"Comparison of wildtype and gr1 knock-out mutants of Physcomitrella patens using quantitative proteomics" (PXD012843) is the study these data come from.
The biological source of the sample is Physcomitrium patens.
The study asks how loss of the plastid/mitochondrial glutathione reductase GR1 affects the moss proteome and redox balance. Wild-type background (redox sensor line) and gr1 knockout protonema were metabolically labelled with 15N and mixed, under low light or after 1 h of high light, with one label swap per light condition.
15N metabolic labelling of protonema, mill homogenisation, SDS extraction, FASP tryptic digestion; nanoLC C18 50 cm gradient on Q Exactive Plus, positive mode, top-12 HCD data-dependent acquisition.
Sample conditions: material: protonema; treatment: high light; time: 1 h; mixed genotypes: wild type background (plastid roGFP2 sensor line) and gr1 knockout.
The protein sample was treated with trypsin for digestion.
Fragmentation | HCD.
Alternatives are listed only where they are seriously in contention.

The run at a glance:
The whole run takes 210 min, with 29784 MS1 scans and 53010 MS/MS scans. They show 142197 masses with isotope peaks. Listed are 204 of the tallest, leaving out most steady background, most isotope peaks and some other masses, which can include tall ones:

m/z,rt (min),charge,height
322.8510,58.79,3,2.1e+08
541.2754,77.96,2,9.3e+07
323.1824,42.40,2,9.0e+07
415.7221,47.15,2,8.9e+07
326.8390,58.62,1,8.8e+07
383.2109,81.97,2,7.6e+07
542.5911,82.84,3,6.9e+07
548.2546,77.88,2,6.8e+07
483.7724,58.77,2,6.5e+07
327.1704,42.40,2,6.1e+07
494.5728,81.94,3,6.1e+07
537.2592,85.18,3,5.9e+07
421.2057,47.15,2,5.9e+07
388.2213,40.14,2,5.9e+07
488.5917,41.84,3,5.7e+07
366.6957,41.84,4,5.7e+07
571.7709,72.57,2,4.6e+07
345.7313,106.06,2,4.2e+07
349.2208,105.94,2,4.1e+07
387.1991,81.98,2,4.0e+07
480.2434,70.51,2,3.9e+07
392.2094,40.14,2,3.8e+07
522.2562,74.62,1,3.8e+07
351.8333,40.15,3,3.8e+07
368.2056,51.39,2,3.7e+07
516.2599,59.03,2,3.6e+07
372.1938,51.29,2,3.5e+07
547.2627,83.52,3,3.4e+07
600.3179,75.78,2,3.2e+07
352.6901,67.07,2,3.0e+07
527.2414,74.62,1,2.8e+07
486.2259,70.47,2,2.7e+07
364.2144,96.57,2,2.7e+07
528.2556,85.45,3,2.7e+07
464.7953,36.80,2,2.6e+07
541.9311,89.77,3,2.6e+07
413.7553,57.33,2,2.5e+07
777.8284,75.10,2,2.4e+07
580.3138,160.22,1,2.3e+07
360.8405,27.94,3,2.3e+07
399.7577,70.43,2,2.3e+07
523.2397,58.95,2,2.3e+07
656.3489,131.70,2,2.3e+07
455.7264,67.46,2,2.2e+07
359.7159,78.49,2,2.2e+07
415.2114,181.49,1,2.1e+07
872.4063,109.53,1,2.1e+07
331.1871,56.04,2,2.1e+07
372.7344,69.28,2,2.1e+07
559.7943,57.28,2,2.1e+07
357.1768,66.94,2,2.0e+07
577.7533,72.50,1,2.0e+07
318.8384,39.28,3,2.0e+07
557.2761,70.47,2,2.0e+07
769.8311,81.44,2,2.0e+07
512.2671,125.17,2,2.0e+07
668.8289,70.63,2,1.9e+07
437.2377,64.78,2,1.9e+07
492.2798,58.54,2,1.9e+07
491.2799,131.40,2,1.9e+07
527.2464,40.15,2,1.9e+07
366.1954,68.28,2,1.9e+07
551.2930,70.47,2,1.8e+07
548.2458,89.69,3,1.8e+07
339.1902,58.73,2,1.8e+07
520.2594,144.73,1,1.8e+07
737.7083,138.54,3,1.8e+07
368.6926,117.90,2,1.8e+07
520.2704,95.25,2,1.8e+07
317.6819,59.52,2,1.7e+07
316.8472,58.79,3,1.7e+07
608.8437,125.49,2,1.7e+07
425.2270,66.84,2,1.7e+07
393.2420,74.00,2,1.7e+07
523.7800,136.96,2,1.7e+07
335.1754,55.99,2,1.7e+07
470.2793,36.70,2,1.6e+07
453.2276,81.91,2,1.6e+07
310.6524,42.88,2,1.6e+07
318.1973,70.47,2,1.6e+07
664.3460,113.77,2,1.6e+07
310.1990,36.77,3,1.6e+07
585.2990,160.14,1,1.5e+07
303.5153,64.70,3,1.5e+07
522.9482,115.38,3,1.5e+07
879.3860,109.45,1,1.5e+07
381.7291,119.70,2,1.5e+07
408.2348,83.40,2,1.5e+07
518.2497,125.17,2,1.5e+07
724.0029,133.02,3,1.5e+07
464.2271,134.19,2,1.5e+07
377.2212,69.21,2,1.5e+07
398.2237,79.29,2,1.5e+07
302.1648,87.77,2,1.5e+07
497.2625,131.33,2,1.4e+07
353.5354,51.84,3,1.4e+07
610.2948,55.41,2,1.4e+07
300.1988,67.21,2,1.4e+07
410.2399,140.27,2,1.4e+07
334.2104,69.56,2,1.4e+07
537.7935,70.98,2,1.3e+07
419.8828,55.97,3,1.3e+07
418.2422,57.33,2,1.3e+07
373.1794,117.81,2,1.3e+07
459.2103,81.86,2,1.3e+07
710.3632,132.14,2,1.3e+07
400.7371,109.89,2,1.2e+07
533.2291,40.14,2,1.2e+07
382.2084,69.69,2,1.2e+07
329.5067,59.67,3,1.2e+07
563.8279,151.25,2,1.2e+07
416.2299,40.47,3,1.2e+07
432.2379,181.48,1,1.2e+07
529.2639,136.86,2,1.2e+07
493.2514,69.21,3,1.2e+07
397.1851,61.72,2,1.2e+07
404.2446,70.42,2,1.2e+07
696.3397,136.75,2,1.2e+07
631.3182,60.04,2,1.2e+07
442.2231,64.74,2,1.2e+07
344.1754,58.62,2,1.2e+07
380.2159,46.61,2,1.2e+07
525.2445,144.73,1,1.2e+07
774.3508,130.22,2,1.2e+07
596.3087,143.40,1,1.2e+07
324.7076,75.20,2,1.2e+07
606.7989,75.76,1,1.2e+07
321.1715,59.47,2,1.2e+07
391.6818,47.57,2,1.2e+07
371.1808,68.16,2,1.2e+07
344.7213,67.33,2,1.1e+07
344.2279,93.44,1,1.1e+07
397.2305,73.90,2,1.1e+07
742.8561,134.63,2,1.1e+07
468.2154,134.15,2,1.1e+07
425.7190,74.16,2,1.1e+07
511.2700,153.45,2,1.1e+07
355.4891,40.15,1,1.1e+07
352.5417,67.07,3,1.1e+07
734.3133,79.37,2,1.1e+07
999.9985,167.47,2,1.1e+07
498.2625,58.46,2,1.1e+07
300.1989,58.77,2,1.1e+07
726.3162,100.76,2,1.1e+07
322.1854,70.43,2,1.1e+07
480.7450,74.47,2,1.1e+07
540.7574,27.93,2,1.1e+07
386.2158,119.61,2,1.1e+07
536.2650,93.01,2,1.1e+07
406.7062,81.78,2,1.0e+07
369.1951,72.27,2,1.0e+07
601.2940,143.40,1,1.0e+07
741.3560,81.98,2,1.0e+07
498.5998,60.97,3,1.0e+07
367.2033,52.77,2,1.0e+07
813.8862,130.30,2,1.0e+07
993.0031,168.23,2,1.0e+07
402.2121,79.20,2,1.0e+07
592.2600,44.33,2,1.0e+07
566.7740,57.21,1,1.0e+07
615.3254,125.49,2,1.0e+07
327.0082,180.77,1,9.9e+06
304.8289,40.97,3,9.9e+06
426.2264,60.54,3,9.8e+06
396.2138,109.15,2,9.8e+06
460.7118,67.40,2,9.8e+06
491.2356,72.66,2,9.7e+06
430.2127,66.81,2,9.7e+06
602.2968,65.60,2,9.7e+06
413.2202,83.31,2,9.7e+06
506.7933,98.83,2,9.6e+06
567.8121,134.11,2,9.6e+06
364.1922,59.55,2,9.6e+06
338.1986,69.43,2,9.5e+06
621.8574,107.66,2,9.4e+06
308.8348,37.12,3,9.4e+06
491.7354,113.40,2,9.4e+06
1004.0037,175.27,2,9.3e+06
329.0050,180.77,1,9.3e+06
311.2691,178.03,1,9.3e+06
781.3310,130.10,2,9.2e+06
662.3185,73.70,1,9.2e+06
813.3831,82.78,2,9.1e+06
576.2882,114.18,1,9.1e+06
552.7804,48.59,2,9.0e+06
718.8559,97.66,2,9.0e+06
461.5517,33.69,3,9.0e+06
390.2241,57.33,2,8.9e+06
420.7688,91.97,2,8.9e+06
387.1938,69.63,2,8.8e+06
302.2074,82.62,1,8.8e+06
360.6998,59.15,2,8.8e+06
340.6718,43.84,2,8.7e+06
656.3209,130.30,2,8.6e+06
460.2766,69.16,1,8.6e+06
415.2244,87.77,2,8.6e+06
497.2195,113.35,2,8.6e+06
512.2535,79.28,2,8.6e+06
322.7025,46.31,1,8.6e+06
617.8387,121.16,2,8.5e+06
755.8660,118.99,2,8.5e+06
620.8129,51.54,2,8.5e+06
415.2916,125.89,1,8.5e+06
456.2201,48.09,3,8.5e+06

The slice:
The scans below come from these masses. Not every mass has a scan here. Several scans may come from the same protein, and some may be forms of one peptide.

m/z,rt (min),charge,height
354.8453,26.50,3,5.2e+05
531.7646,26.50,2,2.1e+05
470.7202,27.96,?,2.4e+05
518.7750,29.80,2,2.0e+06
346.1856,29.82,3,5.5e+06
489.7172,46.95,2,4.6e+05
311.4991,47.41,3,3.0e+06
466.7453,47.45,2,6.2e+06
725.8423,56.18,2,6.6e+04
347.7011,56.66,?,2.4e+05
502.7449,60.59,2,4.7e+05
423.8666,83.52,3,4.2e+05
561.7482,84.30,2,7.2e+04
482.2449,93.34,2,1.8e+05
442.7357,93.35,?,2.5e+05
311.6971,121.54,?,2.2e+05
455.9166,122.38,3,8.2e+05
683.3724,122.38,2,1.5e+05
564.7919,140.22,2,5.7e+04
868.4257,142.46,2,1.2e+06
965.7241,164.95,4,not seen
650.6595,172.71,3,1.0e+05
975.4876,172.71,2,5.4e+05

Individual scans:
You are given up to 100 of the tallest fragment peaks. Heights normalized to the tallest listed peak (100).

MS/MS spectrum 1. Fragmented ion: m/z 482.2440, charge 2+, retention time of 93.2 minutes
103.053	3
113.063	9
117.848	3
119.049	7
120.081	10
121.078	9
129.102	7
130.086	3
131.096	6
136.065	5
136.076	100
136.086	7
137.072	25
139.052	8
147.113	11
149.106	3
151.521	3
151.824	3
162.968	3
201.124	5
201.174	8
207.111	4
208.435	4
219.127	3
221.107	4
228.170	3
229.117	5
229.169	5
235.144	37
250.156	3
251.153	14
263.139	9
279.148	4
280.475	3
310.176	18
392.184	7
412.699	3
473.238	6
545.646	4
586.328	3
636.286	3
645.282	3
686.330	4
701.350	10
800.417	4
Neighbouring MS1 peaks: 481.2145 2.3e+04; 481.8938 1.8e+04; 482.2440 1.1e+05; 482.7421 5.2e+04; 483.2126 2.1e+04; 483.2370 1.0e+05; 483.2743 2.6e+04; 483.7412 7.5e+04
What each peak is: 136.076 -> imm Y | 235.144 -> a2 | 310.176 -> y2 | 147.113 -> y1 | 701.350 -> y5 | 263.139 -> b2 | 392.184 -> internal-DIY | 129.102 -> y1-H2O | 473.238 -> y3 | 201.124 -> internal-DI-CO | 229.117 -> internal-DI | 800.417 -> y6 | 130.086 -> y1-NH3 | 586.328 -> y4
Peptide call: YVDIYYK
Probability correct: 99%
Source protein: Lipoxygenase (LOC112292817, A4ZFY7)

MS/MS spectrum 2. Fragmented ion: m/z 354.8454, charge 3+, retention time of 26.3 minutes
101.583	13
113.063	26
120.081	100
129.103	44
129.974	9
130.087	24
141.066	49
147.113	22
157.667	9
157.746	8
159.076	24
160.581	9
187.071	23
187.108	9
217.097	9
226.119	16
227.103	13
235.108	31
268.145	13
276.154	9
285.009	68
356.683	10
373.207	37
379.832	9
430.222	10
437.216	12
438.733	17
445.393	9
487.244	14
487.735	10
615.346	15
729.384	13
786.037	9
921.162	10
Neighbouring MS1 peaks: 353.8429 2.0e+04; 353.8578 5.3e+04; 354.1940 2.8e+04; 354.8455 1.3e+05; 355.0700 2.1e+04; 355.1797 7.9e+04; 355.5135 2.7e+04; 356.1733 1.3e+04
What each peak is: 120.081 -> imm F | 129.103 -> y1-H2O | 373.207 -> y3 | 159.076 -> a2 | 130.087 -> y1-NH3 | 187.071 -> b2 | 147.113 -> y1 | 438.733 -> y7(2+) | 615.346 -> y5 | 487.244 -> y4 | 227.103 -> internal-PE | 729.384 -> y6 | 487.735 -> y8-NH3(2+) | 430.222 -> y7-NH3(2+) | 356.683 -> y6-NH3(2+) | 187.108 -> y3(2+) | 276.154 -> y2
Peptide call: ADFNKNPEK
Probability correct: 99%
Source protein: Lipoxygenase (LOC112292817, A4ZFY7)

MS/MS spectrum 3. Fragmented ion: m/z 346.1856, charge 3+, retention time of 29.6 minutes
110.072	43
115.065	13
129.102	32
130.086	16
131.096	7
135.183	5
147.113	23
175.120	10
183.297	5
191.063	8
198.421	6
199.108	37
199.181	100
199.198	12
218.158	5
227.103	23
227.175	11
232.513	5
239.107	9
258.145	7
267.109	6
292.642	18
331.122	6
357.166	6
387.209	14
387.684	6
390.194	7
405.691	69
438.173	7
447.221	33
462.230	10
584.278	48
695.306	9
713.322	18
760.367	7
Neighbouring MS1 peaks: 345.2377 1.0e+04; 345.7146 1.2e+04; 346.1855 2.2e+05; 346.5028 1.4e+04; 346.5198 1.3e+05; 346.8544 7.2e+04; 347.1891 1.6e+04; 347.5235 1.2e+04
What each peak is: 199.181 -> a2 | 405.691 -> y7(2+) | 584.278 -> y5 | 110.072 -> imm H | 199.108 -> internal-PE-CO | 447.221 -> y4 | 129.102 -> y1-H2O | 227.103 -> internal-PE | 147.113 -> y1 | 713.322 -> y6 | 292.642 -> y5(2+) | 130.086 -> y1-NH3 | 227.175 -> b2 | 462.230 -> y8(2+) | 695.306 -> y6-H2O | 438.173 -> internal-EHGN | 390.194 -> y3 | 258.145 -> y2-H2O | 267.109 -> internal-EH | 357.166 -> y6(2+)
Peptide call: LLPEHGNEK
Probability correct: 99%
Source protein: Lipoxygenase (LOC112292817, A4ZFY7)

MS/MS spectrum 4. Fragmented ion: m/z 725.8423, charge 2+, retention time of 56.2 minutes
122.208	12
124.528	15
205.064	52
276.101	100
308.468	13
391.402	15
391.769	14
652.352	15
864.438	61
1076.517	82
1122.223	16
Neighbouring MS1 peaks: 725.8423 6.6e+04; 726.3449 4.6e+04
What each peak is: 276.101 -> b3 | 1076.517 -> y10 | 864.438 -> y8 | 205.064 -> b2 | 652.352 -> y6
Peptide call: GM[Oxidation]AVPDPDSPHGVR
Probability correct: 90%
Source protein: Lipoxygenase (LOC112292817, A4ZFY7)

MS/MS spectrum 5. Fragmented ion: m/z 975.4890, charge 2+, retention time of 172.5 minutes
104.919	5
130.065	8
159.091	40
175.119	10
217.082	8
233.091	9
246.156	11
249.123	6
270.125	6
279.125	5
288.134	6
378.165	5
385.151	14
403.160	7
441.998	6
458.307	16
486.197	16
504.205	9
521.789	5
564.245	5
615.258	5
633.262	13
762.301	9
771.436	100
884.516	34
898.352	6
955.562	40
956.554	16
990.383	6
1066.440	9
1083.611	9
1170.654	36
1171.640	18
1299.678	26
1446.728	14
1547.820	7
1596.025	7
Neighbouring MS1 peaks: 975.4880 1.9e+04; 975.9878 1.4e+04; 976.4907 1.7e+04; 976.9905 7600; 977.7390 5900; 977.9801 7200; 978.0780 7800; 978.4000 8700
What each peak is: 771.436 -> y7 | 159.091 -> imm W | 955.562 -> y9 | 1170.654 -> y11 | 884.516 -> y8 | 1299.678 -> y12 | 486.197 -> b4-H2O | 458.307 -> y4 | 385.151 -> b3-H2O | 633.262 -> b5-H2O | 246.156 -> y2 | 175.119 -> y1 | 762.301 -> b6-H2O | 504.205 -> b4 | 1066.440 -> b9 | 1083.611 -> y10 | 217.082 -> b2 | 403.160 -> b3 | 1547.820 -> y14 | 270.125 -> internal-TW-H2O | 288.134 -> internal-TW | 249.123 -> internal-TF | 564.245 -> internal-WTFE | 378.165 -> internal-TFE
Peptide call: DTWTFESQALPTDLVAR
Probability correct: 99%
Source protein: Lipoxygenase (LOC112292817, A4ZFY7)

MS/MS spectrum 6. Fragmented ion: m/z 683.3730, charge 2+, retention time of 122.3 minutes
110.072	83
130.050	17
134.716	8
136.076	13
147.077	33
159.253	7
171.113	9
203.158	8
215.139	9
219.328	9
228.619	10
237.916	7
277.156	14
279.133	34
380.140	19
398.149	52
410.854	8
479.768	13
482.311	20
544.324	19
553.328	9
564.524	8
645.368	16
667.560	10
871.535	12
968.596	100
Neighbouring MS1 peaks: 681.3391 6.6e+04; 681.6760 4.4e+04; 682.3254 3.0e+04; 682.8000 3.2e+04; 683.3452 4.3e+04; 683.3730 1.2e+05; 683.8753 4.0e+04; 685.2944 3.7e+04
What each peak is: 968.596 -> y8 | 110.072 -> imm H | 398.149 -> b3 | 482.311 -> y4 | 380.140 -> b3-H2O | 645.368 -> y5 | 277.156 -> internal-LY | 136.076 -> imm Y | 871.535 -> y7 | 553.328 -> y9(2+)
Peptide call: MEHPLLYPLPR
Probability correct: 99%
Source protein: Lipoxygenase (LOC112292817, A4ZFY7)

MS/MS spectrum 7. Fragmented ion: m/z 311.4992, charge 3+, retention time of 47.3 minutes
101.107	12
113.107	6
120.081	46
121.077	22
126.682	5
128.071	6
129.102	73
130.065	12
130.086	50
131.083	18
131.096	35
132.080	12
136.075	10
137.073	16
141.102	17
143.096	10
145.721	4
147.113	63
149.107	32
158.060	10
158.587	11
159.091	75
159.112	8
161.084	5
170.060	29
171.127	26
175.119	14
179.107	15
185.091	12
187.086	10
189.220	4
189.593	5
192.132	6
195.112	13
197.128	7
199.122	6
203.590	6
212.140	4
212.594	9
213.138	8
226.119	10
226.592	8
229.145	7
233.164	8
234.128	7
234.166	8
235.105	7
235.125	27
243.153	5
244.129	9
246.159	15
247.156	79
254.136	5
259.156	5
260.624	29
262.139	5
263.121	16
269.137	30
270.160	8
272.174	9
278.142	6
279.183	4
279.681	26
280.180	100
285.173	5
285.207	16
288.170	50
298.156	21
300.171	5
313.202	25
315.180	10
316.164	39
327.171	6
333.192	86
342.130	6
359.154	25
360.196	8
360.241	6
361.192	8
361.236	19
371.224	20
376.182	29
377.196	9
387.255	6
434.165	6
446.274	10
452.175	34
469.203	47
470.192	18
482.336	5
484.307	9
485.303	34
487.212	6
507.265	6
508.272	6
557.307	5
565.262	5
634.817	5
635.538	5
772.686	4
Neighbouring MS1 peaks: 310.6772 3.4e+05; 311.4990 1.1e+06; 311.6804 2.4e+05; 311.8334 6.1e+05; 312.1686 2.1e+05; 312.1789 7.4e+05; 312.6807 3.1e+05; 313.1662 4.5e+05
What each peak is: 333.192 -> y2 | 159.091 -> imm W | 129.102 -> y1-H2O | 147.113 -> y1 | 130.086 -> y1-NH3 | 469.203 -> b4-H2O | 316.164 -> y2-NH3 | 359.154 -> b3 | 470.192 -> b4-NH3 | 101.107 -> a1 | 158.587 -> y2-NH3(2+) | 226.119 -> b2-H2O | 446.274 -> y3 | 315.180 -> y2-H2O | 244.129 -> b2 | 235.105 -> b4-H2O(2+) | 342.130 -> b3-NH3 | 487.212 -> b4 | 557.307 -> y4-NH3
Peptide call: KDDQLWK
Probability correct: 95%
Source protein: Lipoxygenase (LOC112292817, A4ZFY7)

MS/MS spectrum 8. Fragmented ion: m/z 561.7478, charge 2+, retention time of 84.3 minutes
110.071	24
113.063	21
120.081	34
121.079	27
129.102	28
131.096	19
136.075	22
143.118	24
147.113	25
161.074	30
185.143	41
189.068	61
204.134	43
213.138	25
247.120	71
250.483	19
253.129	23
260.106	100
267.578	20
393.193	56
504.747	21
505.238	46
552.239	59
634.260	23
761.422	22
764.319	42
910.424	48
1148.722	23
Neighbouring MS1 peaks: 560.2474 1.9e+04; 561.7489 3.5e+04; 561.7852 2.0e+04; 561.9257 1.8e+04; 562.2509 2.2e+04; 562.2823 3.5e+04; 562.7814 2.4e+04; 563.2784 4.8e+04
What each peak is: 260.106 -> b3 | 189.068 -> b2 | 552.239 -> y5 | 764.319 -> y7 | 161.074 -> a2 | 110.071 -> imm H | 253.129 -> y2
Peptide call: GMAVPDPDSPH
Probability correct: 99%
Source protein: Lipoxygenase (LOC112292817, A4ZFY7)

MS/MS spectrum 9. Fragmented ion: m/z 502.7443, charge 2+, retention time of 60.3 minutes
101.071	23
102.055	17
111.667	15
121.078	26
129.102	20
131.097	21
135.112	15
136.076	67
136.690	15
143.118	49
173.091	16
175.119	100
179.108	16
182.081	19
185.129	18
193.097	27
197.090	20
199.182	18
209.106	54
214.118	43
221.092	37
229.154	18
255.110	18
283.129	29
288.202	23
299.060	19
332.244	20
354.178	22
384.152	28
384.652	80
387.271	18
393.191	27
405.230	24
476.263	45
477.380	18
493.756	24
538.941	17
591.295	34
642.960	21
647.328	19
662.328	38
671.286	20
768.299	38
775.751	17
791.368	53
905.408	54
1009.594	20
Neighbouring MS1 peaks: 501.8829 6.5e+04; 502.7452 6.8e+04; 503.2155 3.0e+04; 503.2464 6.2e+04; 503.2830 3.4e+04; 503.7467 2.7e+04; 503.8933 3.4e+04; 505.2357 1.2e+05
What each peak is: 175.119 -> y1 | 905.408 -> y8 | 791.368 -> y7 | 476.263 -> y4 | 214.118 -> b2 | 662.328 -> y6 | 591.295 -> y5 | 405.230 -> y3 | 197.090 -> b2-NH3 | 102.055 -> imm E
Peptide call: VNEADAVMR
Probability correct: 99%
Source protein: Lipoxygenase (LOC112292817, A4ZFY7)

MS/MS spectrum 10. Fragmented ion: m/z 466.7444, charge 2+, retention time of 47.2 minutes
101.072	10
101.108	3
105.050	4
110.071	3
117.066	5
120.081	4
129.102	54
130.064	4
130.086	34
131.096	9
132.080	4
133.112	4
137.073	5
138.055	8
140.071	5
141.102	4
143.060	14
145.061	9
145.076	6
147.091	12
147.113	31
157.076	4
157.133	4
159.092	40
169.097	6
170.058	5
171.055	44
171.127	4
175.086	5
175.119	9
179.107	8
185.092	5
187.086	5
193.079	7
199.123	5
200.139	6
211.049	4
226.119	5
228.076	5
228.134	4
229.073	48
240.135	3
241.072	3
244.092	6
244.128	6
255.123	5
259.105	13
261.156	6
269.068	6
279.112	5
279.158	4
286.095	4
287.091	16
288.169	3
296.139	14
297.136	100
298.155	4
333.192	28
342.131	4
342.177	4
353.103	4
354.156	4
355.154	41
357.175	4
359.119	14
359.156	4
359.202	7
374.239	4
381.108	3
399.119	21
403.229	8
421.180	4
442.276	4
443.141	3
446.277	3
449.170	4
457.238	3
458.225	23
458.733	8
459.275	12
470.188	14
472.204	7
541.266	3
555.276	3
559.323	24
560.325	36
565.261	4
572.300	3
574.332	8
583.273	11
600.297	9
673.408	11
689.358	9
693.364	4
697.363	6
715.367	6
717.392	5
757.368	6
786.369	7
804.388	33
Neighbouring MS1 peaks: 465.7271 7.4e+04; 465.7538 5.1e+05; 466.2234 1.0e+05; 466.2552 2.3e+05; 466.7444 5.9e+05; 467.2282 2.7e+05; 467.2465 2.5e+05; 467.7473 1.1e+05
Same neutral mass as scan 7, in a different charge state and at about the same time. The peaks in common include scan 7's b2, b3, y1, y2 and y3.
What each peak is: 129.102 -> y1-H2O | 159.092 -> imm W | 130.086 -> y1-NH3 | 804.388 -> y6 | 147.113 -> y1 | 333.192 -> y2 | 458.225 -> prec-NH3(2+) | 359.119 -> internal-DDQ | 470.188 -> b4-NH3 | 583.273 -> b5-NH3 | 600.297 -> b5 | 689.358 -> y5 | 574.332 -> y4 | 472.204 -> internal-DDQL | 786.369 -> b6 | 244.128 -> b2 | 226.119 -> b2-H2O | 357.175 -> internal-DQL | 342.131 -> b3-NH3 | 359.156 -> b3 | 279.158 -> y4-NH3(2+) | 446.277 -> y3 | 101.108 -> a1
Peptide call: KDDQLWK
Probability correct: 99%
Source protein: Lipoxygenase (LOC112292817, A4ZFY7)
Further peaks fit a co-eluting peptide: SGNITVSPR (2+), giving 145.061 -> b2 | 175.119 -> y1 | 259.105 -> b3 | 359.202 -> y3 | 559.323 -> y5 | 572.300 -> b6

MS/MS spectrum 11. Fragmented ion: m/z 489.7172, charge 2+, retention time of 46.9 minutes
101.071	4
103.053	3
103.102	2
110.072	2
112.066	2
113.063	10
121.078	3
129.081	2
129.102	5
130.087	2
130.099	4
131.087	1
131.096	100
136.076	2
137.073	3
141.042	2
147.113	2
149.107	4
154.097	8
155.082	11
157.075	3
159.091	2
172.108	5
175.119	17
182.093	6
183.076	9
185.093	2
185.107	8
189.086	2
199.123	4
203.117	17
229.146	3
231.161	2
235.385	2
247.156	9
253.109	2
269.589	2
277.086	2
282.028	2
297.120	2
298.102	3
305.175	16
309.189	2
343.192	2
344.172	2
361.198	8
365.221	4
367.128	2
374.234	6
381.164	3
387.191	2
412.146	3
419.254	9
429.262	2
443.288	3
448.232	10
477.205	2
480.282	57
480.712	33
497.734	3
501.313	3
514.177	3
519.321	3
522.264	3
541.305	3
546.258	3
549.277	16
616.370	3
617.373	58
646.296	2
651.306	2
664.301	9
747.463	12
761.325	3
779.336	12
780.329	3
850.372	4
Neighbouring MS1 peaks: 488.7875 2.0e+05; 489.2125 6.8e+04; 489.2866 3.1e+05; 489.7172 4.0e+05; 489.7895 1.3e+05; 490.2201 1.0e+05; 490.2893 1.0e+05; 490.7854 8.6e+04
What each peak is: 480.712 -> prec-H2O(2+) | 175.119 -> y1 | 549.277 -> y4 | 779.336 -> y6 | 448.232 -> y3 | 183.076 -> b2-NH3 | 664.301 -> y5 | 361.198 -> y2 | 182.093 -> b2-H2O | 172.108 -> a2 | 850.372 -> y7 | 101.071 -> a1 | 412.146 -> b4-H2O | 298.102 -> b3-NH3 | 381.164 -> y6-H2O(2+) | 761.325 -> y6-H2O | 514.177 -> b5-NH3 | 159.091 -> imm W | 344.172 -> y2-NH3 | 646.296 -> y5-H2O | 297.120 -> b3-H2O
Peptide call: QADDTSWR
Probability correct: 99%
Source protein: Lipoxygenase (LOC112292817, A4ZFY7)

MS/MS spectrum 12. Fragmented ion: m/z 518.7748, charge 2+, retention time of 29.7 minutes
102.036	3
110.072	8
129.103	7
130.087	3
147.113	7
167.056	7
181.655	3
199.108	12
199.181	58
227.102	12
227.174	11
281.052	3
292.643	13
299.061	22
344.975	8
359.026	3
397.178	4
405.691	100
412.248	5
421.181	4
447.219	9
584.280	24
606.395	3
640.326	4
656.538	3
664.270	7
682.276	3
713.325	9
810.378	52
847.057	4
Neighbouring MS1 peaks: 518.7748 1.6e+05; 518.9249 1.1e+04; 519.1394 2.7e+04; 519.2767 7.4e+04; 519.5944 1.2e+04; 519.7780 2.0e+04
Same neutral mass as scan 3, at another charge and at about the same time. Recurring here: scan 3's b2, y1, y4, y5, y5(2+), y6 and y7(2+).
What each peak is: 405.691 -> y7(2+) | 199.181 -> a2 | 810.378 -> y7 | 584.280 -> y5 | 292.643 -> y5(2+) | 199.108 -> internal-PE-CO | 227.102 -> internal-PE | 227.174 -> b2 | 447.219 -> y4 | 713.325 -> y6 | 110.072 -> imm H | 129.103 -> y1-H2O | 664.270 -> internal-PEHGNE | 147.113 -> y1 | 397.178 -> y7-NH3(2+) | 421.181 -> internal-PEHG | 130.087 -> y1-NH3
Peptide call: LLPEHGNEK
Probability correct: 99%
Source protein: Lipoxygenase (LOC112292817, A4ZFY7)

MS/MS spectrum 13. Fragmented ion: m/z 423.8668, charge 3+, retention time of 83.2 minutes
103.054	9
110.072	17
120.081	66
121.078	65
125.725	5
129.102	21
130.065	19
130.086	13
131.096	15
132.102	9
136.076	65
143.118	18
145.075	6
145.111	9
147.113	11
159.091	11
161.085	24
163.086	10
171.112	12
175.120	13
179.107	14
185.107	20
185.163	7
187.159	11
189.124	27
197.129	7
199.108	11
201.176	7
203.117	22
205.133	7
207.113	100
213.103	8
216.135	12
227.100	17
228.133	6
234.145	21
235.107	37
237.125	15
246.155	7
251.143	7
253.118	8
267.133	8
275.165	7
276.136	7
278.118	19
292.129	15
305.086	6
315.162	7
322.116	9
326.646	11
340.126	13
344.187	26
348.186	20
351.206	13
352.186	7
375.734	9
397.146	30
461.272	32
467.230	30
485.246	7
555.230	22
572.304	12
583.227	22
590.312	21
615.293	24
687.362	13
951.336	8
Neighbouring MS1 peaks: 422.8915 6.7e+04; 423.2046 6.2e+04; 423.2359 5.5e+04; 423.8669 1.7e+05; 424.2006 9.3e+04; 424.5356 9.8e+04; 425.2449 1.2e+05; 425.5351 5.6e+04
What each peak is: 461.272 -> y4 | 397.146 -> b4 | 344.187 -> y6(2+) | 583.227 -> b5 | 555.230 -> a5 | 129.102 -> y1-H2O | 234.145 -> y2 | 590.312 -> y5 | 348.186 -> y3 | 110.072 -> imm H | 130.086 -> y1-NH3 | 340.126 -> b3 | 687.362 -> y6 | 572.304 -> y5-H2O | 216.135 -> y2-H2O | 159.091 -> imm W | 147.113 -> y1 | 322.116 -> b3-H2O
Peptide call: DSHGWPELNSK
Probability correct: 99%
Source protein: Lipoxygenase (LOC112292817, A4ZFY7)

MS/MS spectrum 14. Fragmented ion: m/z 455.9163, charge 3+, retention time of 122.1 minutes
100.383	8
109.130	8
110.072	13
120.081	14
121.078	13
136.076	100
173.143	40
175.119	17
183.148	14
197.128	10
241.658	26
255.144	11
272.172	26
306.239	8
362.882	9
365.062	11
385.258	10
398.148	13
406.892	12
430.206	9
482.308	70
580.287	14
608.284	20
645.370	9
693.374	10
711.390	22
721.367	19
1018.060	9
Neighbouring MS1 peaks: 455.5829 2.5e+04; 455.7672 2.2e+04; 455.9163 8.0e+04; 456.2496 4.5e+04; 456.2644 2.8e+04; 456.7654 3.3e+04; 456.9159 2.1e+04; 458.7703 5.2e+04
Same neutral mass as scan 6, at another charge and at about the same time. Recurring here: scan 6's b3, y4 and y5.
What each peak is: 136.076 -> imm Y | 482.308 -> y4 | 272.172 -> y2 | 241.658 -> y4(2+) | 608.284 -> b5 | 721.367 -> b6 | 175.119 -> y1 | 580.287 -> a5 | 398.148 -> b3 | 110.072 -> imm H | 255.144 -> y2-NH3 | 693.374 -> a6 | 385.258 -> y3 | 645.370 -> y5
Peptide call: MEHPLLYPLPR
Probability correct: 99%
Source protein: Lipoxygenase (LOC112292817, A4ZFY7)

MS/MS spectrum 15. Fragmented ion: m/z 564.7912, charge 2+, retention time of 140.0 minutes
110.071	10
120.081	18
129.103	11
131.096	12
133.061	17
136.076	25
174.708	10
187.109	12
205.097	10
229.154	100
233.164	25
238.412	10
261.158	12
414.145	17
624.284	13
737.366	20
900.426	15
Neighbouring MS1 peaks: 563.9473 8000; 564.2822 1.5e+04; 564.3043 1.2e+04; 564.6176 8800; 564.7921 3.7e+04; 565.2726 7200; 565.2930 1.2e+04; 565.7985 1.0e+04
What each peak is: 229.154 -> y2 | 136.076 -> imm Y | 737.366 -> b6 | 414.145 -> b3 | 900.426 -> b7 | 624.284 -> b5 | 110.071 -> imm H
Peptide call: M[Oxidation]EHPLLYPL
Probability correct: 99%
Source protein: Lipoxygenase (LOC112292817, A4ZFY7)

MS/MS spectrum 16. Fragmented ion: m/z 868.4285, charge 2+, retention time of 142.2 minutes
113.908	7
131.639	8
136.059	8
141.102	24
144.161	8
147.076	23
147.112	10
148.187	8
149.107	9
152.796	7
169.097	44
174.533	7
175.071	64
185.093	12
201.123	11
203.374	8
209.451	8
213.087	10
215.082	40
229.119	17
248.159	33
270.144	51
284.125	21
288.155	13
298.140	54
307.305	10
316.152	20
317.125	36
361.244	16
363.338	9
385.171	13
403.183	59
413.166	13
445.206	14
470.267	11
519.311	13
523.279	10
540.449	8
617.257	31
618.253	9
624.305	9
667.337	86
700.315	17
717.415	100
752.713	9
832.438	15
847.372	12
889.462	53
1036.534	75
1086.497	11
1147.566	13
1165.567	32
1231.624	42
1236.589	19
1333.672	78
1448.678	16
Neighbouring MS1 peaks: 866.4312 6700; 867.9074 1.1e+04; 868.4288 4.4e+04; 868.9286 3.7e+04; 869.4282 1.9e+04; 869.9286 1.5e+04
What each peak is: 717.415 -> y7 | 667.337 -> y13(2+) | 1333.672 -> y13 | 1036.534 -> y10 | 175.071 -> b2 | 403.183 -> b4 | 298.140 -> internal-PAE | 889.462 -> y9 | 270.144 -> b3-H2O | 169.097 -> internal-PA | 248.159 -> y2 | 1165.567 -> y11 | 617.257 -> internal-PAEFGD | 141.102 -> internal-PA-CO | 147.076 -> a2 | 284.125 -> internal-DPA | 316.152 -> internal-SLD | 1236.589 -> y12 | 229.119 -> internal-LD | 700.315 -> b7 | 361.244 -> y3 | 1448.678 -> y14 | 832.438 -> y8 | 445.206 -> internal-PAEF | 413.166 -> internal-DPAE | 385.171 -> b4-H2O | 519.311 -> y5 | 288.155 -> b3 | 1147.566 -> y11-H2O | 847.372 -> b8 | 185.093 -> internal-DP-CO | 201.123 -> internal-SL | 213.087 -> internal-DP | 147.112 -> y1
Peptide call: SSLDPAEFGDPTSAITK
Probability correct: 99%
Source protein: Lipoxygenase (LOC112292817, A4ZFY7)

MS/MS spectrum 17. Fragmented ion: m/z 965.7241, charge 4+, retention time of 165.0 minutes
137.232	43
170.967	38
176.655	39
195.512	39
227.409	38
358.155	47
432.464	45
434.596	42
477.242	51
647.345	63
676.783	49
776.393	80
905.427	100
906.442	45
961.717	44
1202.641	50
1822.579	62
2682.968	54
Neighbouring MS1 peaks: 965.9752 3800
What each peak is: 905.427 -> y8 | 776.393 -> y7 | 647.345 -> y6 | 477.242 -> y4
Peptide call: SSLDPAEFGDPTSAITKDHIEGSLEGLSVEEAVTSNR with an M+1 precursor
Probability correct: 60%
Other possibilities: other (40%)
Source protein: Lipoxygenase (LOC112292817, A4ZFY7), if the peptide is right

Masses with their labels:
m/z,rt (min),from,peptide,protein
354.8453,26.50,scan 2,ADFNKNPEK,Lipoxygenase (A4ZFY7)
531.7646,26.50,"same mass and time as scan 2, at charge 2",ADFNKNPEK,Lipoxygenase (A4ZFY7)
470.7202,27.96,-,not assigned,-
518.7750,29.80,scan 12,LLPEHGNEK,Lipoxygenase (A4ZFY7)
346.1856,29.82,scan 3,LLPEHGNEK,Lipoxygenase (A4ZFY7)
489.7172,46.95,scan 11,QADDTSWR,Lipoxygenase (A4ZFY7)
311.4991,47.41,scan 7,KDDQLWK,Lipoxygenase (A4ZFY7)
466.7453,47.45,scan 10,KDDQLWK,Lipoxygenase (A4ZFY7)
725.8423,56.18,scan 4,GM[Oxidation]AVPDPDSPHGVR,Lipoxygenase (A4ZFY7)
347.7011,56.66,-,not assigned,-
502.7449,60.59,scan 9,VNEADAVMR,Lipoxygenase (A4ZFY7)
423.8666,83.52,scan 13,DSHGWPELNSK,Lipoxygenase (A4ZFY7)
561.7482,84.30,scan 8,GMAVPDPDSPH,Lipoxygenase (A4ZFY7)
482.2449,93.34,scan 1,YVDIYYK,Lipoxygenase (A4ZFY7)
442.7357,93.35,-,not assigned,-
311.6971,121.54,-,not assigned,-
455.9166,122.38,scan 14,MEHPLLYPLPR,Lipoxygenase (A4ZFY7)
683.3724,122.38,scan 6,MEHPLLYPLPR,Lipoxygenase (A4ZFY7)
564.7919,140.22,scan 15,M[Oxidation]EHPLLYPL,Lipoxygenase (A4ZFY7)
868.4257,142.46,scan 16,SSLDPAEFGDPTSAITK,Lipoxygenase (A4ZFY7)
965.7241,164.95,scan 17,SSLDPAEFGDPTSAITKDHIEGSLEGLSVEEAVTSNR with an M+1 precursor (uncertain),"Lipoxygenase (A4ZFY7), if the peptide is right"
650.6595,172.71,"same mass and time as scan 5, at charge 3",DTWTFESQALPTDLVAR,Lipoxygenase (A4ZFY7)
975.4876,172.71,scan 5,DTWTFESQALPTDLVAR,Lipoxygenase (A4ZFY7)

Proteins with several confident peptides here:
- Scans 1, 2, 3, 4, 5, 6, 7, 8, 9, 10, 11, 12, 13, 14, 15 and 16: 13 peptides of Lipoxygenase (LOC112292817, A4ZFY7). These scans cover residues 416-426, 429-436, 464-480, 567-573, 672-702, 728-734, 762-772, 814-822, 825-833 and 889-897 of its 938 residues. Scan 17 may belong here too.